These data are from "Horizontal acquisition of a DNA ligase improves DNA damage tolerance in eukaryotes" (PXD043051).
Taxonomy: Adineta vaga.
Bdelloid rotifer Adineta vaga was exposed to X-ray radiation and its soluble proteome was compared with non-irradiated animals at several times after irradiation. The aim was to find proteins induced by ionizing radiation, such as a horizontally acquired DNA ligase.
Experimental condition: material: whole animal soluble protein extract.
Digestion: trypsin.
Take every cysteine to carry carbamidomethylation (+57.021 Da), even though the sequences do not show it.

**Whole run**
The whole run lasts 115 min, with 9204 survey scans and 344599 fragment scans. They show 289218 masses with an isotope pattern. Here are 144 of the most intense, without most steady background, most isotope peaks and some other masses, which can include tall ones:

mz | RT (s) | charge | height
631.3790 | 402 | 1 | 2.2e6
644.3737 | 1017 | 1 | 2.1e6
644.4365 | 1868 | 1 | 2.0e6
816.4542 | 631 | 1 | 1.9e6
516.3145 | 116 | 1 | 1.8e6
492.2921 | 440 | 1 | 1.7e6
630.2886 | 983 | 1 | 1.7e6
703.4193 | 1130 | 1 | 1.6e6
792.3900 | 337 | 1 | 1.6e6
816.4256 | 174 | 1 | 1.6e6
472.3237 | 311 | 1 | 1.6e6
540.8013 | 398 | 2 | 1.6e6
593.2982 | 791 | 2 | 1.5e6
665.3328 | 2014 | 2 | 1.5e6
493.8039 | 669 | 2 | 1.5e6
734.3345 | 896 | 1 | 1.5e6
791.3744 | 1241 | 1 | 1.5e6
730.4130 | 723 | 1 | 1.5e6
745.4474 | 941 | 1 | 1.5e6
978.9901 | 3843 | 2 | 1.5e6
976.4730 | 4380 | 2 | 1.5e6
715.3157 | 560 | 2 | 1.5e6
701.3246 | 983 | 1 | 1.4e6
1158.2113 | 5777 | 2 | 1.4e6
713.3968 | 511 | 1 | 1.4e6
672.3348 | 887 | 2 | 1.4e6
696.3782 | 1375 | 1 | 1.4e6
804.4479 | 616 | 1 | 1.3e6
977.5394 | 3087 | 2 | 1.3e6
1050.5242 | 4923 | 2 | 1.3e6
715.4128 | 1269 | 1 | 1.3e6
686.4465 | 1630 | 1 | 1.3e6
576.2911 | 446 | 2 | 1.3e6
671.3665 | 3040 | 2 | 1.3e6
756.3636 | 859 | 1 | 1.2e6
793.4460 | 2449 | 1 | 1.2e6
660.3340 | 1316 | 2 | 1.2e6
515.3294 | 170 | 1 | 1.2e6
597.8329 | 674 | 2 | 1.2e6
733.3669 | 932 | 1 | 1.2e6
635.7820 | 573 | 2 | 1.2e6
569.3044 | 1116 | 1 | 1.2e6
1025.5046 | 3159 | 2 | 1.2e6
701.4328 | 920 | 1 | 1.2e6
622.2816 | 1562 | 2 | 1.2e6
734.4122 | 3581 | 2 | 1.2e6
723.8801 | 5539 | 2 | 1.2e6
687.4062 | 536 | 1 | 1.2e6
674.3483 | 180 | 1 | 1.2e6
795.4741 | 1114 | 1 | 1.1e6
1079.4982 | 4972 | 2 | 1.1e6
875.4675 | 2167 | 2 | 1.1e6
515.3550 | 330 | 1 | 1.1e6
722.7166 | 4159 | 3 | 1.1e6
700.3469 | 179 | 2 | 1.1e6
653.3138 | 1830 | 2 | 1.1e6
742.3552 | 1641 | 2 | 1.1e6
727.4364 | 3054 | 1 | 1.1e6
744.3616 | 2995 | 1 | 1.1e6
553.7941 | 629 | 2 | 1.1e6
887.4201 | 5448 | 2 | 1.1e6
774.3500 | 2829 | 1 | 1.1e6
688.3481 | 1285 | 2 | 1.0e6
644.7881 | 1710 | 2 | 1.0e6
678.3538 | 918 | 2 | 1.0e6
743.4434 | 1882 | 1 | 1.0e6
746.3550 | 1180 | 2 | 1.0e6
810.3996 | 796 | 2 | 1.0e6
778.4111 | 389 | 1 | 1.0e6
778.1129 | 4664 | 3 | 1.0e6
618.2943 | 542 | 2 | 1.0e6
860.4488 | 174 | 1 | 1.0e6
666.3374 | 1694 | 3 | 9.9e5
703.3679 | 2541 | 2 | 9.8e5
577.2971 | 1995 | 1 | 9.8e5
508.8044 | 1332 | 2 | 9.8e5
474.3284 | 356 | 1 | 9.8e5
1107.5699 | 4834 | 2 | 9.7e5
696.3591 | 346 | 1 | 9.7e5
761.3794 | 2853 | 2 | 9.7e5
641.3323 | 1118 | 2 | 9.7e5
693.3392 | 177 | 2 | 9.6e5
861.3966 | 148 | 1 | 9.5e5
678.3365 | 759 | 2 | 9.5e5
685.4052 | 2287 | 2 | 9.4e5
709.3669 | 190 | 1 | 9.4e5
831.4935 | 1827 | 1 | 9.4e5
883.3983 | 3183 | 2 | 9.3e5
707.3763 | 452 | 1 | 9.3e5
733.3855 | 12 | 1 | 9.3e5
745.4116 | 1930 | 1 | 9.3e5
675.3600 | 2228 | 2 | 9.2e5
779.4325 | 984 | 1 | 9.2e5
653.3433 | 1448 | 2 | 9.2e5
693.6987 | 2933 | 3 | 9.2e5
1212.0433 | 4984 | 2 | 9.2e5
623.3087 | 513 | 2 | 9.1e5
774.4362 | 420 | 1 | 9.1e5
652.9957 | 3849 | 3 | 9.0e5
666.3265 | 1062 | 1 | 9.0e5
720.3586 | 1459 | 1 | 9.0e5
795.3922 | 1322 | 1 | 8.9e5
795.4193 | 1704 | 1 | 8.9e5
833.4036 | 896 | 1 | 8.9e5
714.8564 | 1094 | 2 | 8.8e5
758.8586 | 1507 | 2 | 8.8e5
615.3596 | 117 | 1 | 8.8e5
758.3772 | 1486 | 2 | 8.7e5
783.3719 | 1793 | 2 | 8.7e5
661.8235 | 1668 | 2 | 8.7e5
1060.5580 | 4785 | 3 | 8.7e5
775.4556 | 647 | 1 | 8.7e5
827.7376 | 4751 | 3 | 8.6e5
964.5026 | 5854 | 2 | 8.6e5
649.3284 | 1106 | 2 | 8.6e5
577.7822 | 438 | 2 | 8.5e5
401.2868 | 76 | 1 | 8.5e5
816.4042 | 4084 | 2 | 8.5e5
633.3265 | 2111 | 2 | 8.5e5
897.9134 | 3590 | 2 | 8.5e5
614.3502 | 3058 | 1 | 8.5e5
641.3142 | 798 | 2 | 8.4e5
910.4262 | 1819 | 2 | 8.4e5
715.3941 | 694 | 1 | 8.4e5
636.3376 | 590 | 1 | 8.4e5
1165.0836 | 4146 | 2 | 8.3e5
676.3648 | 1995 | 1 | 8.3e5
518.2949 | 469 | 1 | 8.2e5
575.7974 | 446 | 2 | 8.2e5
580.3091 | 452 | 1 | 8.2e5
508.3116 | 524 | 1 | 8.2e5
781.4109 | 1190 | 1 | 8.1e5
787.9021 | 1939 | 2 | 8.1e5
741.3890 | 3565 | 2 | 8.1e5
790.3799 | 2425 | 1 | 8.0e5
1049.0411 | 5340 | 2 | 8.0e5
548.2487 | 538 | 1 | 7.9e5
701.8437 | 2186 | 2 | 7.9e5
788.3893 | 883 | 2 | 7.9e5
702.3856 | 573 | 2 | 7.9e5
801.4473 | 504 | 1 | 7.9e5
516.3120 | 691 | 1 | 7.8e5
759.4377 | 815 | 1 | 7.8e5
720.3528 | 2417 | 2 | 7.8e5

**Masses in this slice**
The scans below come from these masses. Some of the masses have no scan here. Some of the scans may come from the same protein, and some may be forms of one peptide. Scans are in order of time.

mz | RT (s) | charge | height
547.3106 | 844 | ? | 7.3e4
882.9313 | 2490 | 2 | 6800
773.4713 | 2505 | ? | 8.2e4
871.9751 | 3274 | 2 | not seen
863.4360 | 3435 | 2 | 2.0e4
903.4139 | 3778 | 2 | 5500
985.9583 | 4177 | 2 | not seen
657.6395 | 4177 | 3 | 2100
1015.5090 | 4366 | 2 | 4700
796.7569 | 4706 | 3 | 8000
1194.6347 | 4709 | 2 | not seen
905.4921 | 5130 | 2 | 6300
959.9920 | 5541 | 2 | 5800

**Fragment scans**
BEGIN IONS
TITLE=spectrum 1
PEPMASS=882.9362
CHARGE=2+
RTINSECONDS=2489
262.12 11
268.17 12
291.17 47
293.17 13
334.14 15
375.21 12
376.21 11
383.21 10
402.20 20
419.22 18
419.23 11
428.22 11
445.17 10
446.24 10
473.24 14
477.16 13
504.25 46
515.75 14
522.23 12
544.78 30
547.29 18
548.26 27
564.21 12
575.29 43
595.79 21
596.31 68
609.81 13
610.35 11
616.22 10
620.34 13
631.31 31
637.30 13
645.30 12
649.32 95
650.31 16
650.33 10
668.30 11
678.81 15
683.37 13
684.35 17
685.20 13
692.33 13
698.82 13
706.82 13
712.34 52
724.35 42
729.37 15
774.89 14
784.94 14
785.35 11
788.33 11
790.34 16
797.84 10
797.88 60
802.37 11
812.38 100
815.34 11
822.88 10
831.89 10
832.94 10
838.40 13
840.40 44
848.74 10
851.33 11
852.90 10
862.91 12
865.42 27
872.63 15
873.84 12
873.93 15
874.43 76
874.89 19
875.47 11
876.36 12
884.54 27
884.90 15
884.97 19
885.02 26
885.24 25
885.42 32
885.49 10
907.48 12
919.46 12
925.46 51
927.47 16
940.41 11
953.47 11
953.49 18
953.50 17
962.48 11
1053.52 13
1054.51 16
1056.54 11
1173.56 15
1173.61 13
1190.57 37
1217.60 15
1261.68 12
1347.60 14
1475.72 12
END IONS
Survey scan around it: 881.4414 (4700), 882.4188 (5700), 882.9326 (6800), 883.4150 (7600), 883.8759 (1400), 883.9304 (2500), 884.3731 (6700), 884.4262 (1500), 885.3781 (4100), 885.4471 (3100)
Peak assignments:
291.17  y3 +GSK
419.22  y4 +Q
548.26  y5 +E
649.32  y6 +T
812.38  y7 +Y
925.46  y8 +I
1053.52  y9 +Q
1190.57  y10 +H
595.79  y10++
631.31  y11++ +A
724.35  y13++ +GE
797.88  y14++ +F
375.21  b4
504.25  b5 +E
575.29  b6 +A
712.34  b7 +H
840.40  b8 +Q
953.49  b9 +I
1217.60  b11 +YT
402.20  y4-NH3
1173.56  y10-NH3
547.29  a6
684.35  a7
873.93  p-H2O++
874.43  p-NH3++
Putative IDs: {"GLFGEAHQIYTEQGSK": "99%"}

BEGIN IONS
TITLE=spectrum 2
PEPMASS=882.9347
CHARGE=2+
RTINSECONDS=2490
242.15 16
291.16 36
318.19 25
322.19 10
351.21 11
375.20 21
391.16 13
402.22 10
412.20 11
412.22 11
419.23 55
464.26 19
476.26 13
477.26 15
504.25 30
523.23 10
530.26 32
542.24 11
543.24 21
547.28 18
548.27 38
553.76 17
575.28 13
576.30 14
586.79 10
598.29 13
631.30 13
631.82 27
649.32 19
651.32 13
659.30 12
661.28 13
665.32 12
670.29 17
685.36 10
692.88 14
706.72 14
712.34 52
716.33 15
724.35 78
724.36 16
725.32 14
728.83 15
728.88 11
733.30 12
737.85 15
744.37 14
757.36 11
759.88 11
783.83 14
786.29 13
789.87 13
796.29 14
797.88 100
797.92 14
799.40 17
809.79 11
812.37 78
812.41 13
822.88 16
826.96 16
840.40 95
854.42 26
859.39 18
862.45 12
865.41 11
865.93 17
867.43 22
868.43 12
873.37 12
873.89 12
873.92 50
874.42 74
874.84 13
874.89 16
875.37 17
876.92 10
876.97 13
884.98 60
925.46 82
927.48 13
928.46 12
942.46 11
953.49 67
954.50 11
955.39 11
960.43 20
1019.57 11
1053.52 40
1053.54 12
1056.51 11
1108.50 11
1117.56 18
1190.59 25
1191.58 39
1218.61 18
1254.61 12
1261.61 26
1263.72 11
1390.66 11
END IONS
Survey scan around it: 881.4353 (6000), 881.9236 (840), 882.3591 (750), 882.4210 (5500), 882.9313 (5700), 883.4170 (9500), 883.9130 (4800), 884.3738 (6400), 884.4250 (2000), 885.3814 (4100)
The same precursor as scan 1 and at about the same time. Shared peaks include that scan's y5, y6, y7, y8, y9, y10, y13++ and y14++.
Peak assignments:
291.16  y3 +GSK
419.23  y4 +Q
548.27  y5 +E
649.32  y6 +T
812.37  y7 +Y
925.46  y8 +I
1053.52  y9 +Q
1190.59  y10 +H
1261.61  y11 +A
1390.66  y12 +E
724.35  y13++ +G
797.88  y14++ +F
854.42  y15++ +L
318.19  b3 +GLF
375.20  b4 +G
504.25  b5 +E
575.28  b6 +A
712.34  b7 +H
840.40  b8 +Q
953.49  b9 +I
737.85  b13++
530.26  y5-H2O
631.30  y6-H2O
586.79  y10-H2O++
757.36  b14-H2O++
547.28  a6
873.92  p-H2O++
874.42  p-NH3++
242.15  internal-QI
Putative IDs: {"GLFGEAHQIYTEQGSK": "99%"}

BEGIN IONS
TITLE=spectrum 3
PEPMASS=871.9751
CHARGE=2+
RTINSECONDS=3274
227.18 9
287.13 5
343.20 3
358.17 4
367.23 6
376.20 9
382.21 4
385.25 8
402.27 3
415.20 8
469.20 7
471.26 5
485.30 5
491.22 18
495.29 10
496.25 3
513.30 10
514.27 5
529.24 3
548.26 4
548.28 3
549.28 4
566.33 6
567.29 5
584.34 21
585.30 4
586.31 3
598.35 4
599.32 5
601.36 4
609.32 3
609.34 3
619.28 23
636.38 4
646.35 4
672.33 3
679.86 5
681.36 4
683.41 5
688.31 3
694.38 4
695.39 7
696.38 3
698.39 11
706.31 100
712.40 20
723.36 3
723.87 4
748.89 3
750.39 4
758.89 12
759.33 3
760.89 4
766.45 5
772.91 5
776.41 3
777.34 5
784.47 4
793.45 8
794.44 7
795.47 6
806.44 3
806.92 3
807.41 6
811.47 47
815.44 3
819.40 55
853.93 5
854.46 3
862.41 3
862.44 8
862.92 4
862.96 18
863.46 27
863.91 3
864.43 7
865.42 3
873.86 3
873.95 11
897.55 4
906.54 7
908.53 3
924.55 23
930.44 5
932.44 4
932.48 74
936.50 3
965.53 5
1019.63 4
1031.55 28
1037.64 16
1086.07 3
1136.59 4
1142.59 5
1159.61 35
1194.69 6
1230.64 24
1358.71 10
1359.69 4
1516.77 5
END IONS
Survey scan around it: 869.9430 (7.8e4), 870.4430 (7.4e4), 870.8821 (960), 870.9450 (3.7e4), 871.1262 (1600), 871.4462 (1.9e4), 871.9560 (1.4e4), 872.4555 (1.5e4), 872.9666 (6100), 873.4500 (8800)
Peak assignments:
376.20  y3 +SNR
491.22  y4 +D
619.28  y5 +Q
706.31  y6 +S
819.40  y7 +L
932.48  y8 +L
1031.55  y9 +V
1159.61  y10 +Q
1230.64  y11 +A
1358.71  y12 +Q
679.86  y12++
1516.77  y14 +AS
758.89  y14++
815.44  y15++ +L
227.18  b2 +LL
385.25  b4 +AS
513.30  b5 +Q
584.34  b6 +A
712.40  b7 +Q
811.47  b8 +V
924.55  b9 +L
1037.64  b10 +L
688.31  y6-H2O
1142.59  y10-NH3
806.92  y15-NH3++
367.23  b4-H2O
495.29  b5-H2O
566.33  b6-H2O
694.38  b7-H2O
793.45  b8-H2O
794.44  b8-NH3
906.54  b9-H2O
1019.63  b10-H2O
862.96  p-H2O++
863.46  p-NH3++
287.13  internal-ASQ
358.17  internal-ASQA
415.20  internal-SQAQ
Putative IDs: {"LLASQAQVLLSQDSNR": "99%"}

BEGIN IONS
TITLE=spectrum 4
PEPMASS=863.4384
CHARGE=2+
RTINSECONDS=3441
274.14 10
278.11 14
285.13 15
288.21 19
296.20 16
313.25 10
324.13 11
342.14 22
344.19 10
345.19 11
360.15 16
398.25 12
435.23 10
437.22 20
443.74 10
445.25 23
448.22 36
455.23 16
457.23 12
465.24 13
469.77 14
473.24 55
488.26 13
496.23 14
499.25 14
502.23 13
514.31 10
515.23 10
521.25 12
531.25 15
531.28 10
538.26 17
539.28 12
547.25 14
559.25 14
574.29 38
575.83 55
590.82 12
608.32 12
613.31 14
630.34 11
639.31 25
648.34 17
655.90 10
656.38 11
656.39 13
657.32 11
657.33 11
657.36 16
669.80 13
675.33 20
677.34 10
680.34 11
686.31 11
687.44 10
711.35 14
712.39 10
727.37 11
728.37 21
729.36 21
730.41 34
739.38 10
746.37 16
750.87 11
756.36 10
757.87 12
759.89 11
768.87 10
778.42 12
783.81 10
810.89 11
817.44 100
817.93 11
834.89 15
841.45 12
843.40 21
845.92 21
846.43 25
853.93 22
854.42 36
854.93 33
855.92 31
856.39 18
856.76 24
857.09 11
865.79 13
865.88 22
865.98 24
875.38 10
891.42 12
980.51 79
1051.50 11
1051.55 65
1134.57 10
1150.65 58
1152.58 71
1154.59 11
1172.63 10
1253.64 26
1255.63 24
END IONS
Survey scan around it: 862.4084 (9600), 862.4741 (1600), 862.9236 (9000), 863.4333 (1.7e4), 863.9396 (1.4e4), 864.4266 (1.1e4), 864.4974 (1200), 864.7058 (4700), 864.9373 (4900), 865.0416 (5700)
Peak assignments:
288.21  y2 +LR
730.41  y6
817.44  y7 +S
980.51  y8 +Y
1051.55  y9 +A
1152.58  y10 +T
1253.64  y11 +T
712.39  y13++ +GL
360.15  b5
473.24  b6 +L
574.29  b7 +T
675.33  b8 +T
746.37  b9 +A
1134.57  y10-H2O
342.14  b5-H2O
455.23  b6-H2O
657.32  b8-H2O
728.37  b9-H2O
891.42  b10-H2O
854.42  p-H2O++
854.93  p-NH3++
Putative IDs: {"TGGSGLTTAYSDDVILR": "99%"}

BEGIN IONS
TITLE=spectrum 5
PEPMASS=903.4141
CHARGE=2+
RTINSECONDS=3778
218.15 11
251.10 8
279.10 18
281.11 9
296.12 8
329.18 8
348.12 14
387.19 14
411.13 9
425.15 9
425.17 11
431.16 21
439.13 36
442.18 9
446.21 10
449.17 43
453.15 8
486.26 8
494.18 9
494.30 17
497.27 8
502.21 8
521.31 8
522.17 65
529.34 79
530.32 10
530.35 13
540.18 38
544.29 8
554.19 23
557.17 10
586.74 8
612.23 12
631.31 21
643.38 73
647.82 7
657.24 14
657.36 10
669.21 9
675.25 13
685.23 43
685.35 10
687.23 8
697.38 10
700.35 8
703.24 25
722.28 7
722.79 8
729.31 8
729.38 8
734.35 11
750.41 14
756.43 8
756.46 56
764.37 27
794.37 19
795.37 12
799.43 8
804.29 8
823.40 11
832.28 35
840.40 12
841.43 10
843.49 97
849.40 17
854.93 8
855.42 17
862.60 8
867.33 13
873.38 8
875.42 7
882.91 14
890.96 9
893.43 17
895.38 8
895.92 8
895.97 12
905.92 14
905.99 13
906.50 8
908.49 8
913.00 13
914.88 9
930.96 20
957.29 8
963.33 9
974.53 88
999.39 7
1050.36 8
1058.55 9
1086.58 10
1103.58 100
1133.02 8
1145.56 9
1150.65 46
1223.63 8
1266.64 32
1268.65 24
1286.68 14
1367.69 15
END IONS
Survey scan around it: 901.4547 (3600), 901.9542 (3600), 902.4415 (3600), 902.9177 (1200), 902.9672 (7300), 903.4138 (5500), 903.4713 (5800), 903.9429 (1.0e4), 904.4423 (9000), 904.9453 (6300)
Peak assignments:
218.15  y2 +AK
529.34  y5 +PTL
643.38  y6 +N
756.46  y7 +I
843.49  y8 +S
974.53  y9 +M
1103.58  y10 +E
1266.64  y11 +Y
1367.69  y12 +T
764.37  y13++ +C
279.10  b2 +DY
439.13  b3 +C
540.18  b4 +T
703.24  b5 +Y
832.28  b6 +E
963.33  b7 +M
1050.36  b8 +S
522.17  b4-H2O
685.23  b5-H2O
251.10  a2
411.13  a3
675.25  a5
804.29  a6
425.15  internal-YCT
554.19  internal-CTYE
Putative IDs: {"DYCTYEMSINPTLAK": "99%"}
Probably mixed in: VTEGVVDVIVYPSANDK, charge 2, m/z 902.97; its peaks: b4 387.19, b5 486.26, y6 631.31, b7 700.35, y7 794.37, b8 799.43

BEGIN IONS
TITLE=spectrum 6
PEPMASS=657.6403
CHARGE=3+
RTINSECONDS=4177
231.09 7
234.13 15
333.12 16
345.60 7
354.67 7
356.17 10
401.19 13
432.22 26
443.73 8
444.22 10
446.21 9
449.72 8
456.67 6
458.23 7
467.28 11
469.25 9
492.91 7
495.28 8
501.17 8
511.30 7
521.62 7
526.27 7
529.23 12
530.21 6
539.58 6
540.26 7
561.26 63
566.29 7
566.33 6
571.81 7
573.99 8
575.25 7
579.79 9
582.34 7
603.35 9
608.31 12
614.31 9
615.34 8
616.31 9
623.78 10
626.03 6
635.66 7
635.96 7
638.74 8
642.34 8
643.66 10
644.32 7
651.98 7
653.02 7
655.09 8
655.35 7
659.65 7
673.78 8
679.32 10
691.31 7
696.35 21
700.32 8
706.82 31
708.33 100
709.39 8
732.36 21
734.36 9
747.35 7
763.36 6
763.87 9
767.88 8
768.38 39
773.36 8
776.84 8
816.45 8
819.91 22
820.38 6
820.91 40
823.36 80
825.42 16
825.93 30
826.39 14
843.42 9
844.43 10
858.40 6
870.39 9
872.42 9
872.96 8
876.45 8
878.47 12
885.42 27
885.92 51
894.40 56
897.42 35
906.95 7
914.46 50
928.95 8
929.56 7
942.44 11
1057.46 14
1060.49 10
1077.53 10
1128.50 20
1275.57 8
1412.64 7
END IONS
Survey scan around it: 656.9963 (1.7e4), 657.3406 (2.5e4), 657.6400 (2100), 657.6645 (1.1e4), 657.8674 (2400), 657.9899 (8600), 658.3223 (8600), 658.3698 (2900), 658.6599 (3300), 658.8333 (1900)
Peak assignments:
432.22  y3 +EQR
561.26  y4 +E
708.33  y5 +F
354.67  y5++
823.36  y6 +D
894.40  y7 +A
1057.46  y8 +Y
529.23  y8++
1128.50  y9 +A
1275.57  y10 +F
1412.64  y11 +H
706.82  y11++
763.36  y12++ +I
819.91  y13++ +L
885.42  y14++ +M
942.44  y15++ +N
333.12  b3 +SNM
446.21  b4 +L
696.35  b6 +IH
843.42  b7 +F
914.46  b8 +A
1077.53  b9 +Y
691.31  y5-NH3
679.32  b6-NH3
825.42  b7-H2O
826.39  b7-NH3
897.42  b8-NH3
1060.49  b9-NH3
623.78  b11-NH3++
495.28  internal-MLIH
511.30  internal-LIHF
763.87  y12++ M+1
885.92  y14++ M+1
Putative IDs: {"SNMLIHFAYADFEEQR": "99%"}

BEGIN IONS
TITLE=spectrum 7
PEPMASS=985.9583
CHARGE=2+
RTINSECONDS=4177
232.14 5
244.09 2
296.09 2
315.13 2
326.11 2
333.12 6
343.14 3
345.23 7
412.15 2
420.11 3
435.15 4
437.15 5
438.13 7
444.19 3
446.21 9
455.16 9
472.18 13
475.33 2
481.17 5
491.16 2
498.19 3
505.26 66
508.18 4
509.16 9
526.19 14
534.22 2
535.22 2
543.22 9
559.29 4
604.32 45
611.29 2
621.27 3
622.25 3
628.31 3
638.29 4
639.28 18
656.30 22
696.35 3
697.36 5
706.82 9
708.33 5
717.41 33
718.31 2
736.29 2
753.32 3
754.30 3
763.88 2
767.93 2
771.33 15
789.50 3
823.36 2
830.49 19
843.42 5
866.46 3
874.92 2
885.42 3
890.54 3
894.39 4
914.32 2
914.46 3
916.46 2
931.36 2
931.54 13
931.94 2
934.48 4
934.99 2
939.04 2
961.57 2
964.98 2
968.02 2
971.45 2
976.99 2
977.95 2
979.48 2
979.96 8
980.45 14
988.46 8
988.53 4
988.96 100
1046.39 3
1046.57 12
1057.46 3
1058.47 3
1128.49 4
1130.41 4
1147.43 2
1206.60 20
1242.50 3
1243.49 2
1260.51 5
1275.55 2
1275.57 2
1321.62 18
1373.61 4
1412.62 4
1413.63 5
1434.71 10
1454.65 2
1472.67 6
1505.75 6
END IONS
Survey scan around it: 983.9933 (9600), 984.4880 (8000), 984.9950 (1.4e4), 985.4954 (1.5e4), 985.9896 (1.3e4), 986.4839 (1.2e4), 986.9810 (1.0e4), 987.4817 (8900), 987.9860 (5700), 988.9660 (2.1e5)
Same neutral mass as scan 6, in a different charge state and at about the same time. The peaks in common include that scan's y6, y7, y8, y9, y10, y11, y11++ and y14++.
Peak assignments:
708.33  y5
823.36  y6 +D
894.39  y7 +A
1057.46  y8 +Y
1128.49  y9 +A
1275.57  y10 +F
638.29  y10++
1412.62  y11 +H
706.82  y11++
885.42  y14++ +MLI
333.12  b3 +SNM
446.21  b4 +L
559.29  b5 +I
696.35  b6 +H
843.42  b7 +F
914.46  b8 +A
1058.47  y8 M+1
1413.63  y11 M+1
Putative IDs: {"SNMLIHFAYADFEEQR": "90%"}

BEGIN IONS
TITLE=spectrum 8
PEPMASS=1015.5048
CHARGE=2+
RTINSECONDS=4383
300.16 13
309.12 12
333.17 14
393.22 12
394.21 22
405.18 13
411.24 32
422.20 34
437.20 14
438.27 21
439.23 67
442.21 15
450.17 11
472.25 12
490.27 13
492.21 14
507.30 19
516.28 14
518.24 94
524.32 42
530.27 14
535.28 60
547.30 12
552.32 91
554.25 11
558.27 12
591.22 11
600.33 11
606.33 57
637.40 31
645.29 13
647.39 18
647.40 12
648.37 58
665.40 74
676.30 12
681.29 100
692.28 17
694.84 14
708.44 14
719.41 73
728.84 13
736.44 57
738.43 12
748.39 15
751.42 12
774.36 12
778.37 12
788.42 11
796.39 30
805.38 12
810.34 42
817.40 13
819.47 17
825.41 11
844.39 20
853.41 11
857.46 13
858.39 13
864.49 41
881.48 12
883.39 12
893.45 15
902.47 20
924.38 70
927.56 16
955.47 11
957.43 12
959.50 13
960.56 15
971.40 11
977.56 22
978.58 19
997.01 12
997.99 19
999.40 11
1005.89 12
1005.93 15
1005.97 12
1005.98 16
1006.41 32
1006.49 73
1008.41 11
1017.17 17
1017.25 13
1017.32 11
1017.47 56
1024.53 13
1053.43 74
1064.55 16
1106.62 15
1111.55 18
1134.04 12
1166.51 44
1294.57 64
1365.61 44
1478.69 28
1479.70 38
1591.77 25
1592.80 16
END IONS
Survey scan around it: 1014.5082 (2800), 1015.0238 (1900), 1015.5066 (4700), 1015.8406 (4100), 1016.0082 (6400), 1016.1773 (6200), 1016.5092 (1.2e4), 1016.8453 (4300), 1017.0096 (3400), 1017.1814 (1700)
Peak assignments:
518.24  y5
681.29  y6 +Y
810.34  y7 +E
924.38  y8 +N
1053.43  y9 +E
1166.51  y10 +I
1294.57  y11 +Q
1365.61  y12 +A
1478.69  y13 +L
1591.77  y14 +I
796.39  y14++
439.23  b5
552.32  b6 +I
665.40  b7 +L
736.44  b8 +A
864.49  b9 +Q
1106.62  b11 +IE
309.12  b4-NH3
422.20  b5-NH3
535.28  b6-NH3
647.39  b7-H2O
648.37  b7-NH3
719.41  b8-NH3
960.56  b10-NH3
411.24  a5
524.32  a6
637.40  a7
1006.49  p-H2O++
1479.70  y13 M+1
Putative IDs: {"NGGPIILAQIENEYGGNDR": "99%"}

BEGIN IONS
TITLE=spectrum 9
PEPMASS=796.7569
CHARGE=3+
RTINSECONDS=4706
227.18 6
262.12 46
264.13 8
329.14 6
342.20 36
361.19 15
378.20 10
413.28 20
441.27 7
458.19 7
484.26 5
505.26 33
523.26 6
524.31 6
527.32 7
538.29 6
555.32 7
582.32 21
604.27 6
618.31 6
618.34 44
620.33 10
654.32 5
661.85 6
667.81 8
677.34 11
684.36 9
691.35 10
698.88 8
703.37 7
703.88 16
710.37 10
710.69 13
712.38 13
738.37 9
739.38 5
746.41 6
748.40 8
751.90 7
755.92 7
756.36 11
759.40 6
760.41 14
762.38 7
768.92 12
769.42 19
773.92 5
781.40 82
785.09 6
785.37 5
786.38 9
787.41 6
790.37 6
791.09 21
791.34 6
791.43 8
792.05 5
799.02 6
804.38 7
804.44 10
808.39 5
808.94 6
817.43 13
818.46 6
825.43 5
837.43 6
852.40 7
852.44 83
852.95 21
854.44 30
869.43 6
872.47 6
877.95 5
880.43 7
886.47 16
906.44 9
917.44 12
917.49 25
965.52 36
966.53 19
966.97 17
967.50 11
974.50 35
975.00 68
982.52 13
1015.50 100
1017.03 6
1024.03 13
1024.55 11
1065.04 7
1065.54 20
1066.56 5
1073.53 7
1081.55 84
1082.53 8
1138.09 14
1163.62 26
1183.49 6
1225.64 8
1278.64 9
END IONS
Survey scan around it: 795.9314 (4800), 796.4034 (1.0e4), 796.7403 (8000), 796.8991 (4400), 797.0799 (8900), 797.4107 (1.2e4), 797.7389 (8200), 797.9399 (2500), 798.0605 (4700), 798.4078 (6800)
Peak assignments:
505.26  y4
618.34  y5 +I
781.40  y6 +Y
852.44  y7 +A
965.52  y8 +L
1066.56  y9 +T
1163.62  y10 +P
582.32  y10++
1278.64  y11 +D
703.88  y12++ +K
760.41  y13++ +L
817.43  y14++ +N
852.95  y15++ +A
917.49  y16++ +E
974.50  y17++ +N
1024.03  y18++ +V
1081.55  y19++ +D
1138.09  y20++ +L
227.18  b2 +LL
342.20  b3 +D
441.27  b4 +V
555.32  b5 +N
684.36  b6 +E
869.43  b8 +AN
982.52  b9 +L
1225.64  b11 +KD
661.85  b12++ +P
712.38  b13++ +T
768.92  b14++ +L
804.44  b15++ +A
751.90  y13-NH3++
808.94  y14-NH3++
538.29  b5-NH3
738.37  b7-NH3
852.40  b8-NH3
703.37  b13-H2O++
413.28  a4
527.32  a5
791.09  p-NH3+++
329.14  internal-DVN
458.19  internal-DVNE
769.42  b14++ M+1
975.00  y17++ M+1
Putative IDs: {"LLDVNEANLKDPTLAYIQAMR": "99%"}

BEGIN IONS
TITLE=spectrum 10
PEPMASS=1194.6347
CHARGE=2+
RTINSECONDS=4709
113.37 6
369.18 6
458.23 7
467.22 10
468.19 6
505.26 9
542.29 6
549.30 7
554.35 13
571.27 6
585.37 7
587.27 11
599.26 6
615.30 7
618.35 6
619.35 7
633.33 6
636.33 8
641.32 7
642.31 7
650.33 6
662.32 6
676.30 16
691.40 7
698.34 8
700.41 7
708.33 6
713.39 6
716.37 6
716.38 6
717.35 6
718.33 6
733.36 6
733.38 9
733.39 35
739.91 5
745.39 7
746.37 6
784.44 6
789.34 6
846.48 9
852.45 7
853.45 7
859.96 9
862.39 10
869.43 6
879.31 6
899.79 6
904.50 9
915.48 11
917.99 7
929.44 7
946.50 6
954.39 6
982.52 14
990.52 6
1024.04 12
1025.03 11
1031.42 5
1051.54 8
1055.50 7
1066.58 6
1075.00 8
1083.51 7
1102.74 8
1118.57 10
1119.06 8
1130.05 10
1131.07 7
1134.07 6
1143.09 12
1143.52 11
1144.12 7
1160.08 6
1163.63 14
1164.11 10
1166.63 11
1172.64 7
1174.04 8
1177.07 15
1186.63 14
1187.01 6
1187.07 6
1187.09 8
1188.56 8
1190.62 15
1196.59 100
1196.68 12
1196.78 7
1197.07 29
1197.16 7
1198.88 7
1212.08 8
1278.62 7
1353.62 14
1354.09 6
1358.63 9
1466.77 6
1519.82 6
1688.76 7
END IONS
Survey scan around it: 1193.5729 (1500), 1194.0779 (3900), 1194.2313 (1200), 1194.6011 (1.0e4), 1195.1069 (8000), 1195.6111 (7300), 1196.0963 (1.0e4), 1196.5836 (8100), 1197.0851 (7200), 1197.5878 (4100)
The same neutral mass as scan 9, at another charge and at about the same time. Shared peaks include scan 9's b8, b9, y4, y5, y7, y9, y10 and y18++.
Peak assignments:
505.26  y4
618.35  y5 +I
852.45  y7 +AY
1066.58  y9 +TL
1163.63  y10 +P
1519.82  y13 +LKD
1024.04  y18++
869.43  b8
982.52  b9 +L
853.45  y7 M+1
Putative IDs: {"LLDVNEANLKDPTLAYIQAMR": "90%"}

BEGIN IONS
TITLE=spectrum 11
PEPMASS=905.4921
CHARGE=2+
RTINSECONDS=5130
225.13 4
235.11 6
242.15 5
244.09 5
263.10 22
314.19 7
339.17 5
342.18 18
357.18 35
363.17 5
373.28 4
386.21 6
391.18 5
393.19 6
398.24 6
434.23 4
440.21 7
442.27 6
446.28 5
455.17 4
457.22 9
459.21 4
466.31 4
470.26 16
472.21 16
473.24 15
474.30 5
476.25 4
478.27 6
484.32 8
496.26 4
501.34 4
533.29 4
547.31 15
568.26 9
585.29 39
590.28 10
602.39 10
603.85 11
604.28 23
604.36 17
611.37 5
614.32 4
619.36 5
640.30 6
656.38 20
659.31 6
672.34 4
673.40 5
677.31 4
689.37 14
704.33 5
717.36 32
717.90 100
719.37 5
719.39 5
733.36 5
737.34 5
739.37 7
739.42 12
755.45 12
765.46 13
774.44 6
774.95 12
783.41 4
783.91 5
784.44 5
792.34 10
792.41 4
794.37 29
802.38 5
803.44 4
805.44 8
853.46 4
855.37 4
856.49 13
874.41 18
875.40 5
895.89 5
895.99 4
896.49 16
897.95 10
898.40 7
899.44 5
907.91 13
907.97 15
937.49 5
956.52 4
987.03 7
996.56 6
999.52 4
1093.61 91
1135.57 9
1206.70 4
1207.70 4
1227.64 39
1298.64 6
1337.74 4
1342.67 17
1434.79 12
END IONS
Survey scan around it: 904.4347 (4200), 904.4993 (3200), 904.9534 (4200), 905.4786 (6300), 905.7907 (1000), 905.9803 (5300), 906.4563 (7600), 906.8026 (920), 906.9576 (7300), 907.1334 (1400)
Peak assignments: no ion series assigned
Putative IDs: not identified

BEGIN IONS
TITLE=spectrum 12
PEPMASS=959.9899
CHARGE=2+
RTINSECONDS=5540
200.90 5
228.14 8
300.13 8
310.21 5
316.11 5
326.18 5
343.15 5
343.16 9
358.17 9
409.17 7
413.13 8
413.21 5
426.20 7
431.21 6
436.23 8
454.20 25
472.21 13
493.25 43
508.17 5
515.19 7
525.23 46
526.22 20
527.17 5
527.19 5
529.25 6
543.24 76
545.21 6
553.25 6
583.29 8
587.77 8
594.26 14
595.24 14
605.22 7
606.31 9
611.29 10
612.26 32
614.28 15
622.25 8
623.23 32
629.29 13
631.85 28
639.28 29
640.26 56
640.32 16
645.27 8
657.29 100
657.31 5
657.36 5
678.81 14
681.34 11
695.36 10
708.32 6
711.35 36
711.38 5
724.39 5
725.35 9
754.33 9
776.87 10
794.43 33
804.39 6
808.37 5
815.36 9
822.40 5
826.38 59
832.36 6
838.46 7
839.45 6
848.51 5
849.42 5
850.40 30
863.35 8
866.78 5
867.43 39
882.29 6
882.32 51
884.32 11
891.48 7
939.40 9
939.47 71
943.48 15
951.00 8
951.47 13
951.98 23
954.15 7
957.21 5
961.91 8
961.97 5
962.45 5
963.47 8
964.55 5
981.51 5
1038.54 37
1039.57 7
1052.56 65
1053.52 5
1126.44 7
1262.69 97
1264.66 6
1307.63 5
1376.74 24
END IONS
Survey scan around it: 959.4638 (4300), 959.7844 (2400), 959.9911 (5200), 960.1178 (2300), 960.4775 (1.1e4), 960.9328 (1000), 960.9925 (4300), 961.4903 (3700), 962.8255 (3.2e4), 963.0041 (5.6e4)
Peak assignments:
436.23  y3 +FNR
493.25  y4 +G
640.32  y5 +F
711.35  y6 +A
826.38  y7 +D
939.47  y8 +L
1052.56  y9 +L
1262.69  y11 +PI
631.85  y11++
1376.74  y12 +N
724.39  y13++ +A
358.17  b3 +EDL
472.21  b4 +N
543.24  b5 +A
657.29  b6 +N
754.33  b7 +P
867.43  b8 +I
808.37  y7-H2O
454.20  b4-H2O
525.23  b5-H2O
526.22  b5-NH3
639.28  b6-H2O
640.26  b6-NH3
849.42  b8-H2O
850.40  b8-NH3
963.47  b9-NH3
629.29  a6
951.47  p-NH3++
228.14  internal-LN
300.13  internal-NAN
343.16  internal-DLN
951.98  p-NH3++ M+1
Putative IDs: {"EDLNANPILLDAFGFNR": "99%"}

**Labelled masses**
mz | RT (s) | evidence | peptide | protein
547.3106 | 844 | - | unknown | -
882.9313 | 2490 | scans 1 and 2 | GLFGEAHQIYTEQGSK | Beta-galactosidase (B3G4G0)
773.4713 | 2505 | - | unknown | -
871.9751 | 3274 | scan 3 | LLASQAQVLLSQDSNR | Beta-galactosidase (B3G4G0)
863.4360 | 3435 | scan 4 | TGGSGLTTAYSDDVILR | Beta-galactosidase (B3G4G0)
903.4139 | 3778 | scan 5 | DYCTYEMSINPTLAK | Suppressor of forked domain-containing protein (A0A814IS50)
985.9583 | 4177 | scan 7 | SNMLIHFAYADFEEQR | Suppressor of forked domain-containing protein (A0A814IS50)
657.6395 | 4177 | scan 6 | SNMLIHFAYADFEEQR | Suppressor of forked domain-containing protein (A0A814IS50)
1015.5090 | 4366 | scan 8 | NGGPIILAQIENEYGGNDR | Beta-galactosidase (B3G4G0)
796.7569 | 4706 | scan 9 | LLDVNEANLKDPTLAYIQAMR | Suppressor of forked domain-containing protein (A0A814IS50)
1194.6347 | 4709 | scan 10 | LLDVNEANLKDPTLAYIQAMR | Suppressor of forked domain-containing protein (A0A814IS50)
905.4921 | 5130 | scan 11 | unknown | -
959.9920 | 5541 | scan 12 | EDLNANPILLDAFGFNR | Beta-galactosidase (B3G4G0)

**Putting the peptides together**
- Scans 1, 2, 3, 4, 8 and 12: 5 peptides of Beta-galactosidase (B3G4G0, Adineta vaga). These scans cover residues 176-194, 306-322, 341-356, 594-609 and 640-656 of its 735 residues.
- Scans 5, 6, 7, 9 and 10: 3 peptides of Suppressor of forked domain-containing protein (BJG266_LOCUS17376, A0A814IS50, Adineta steineri). These scans cover residues 186-200, 337-352 and 365-385 of its 741 residues.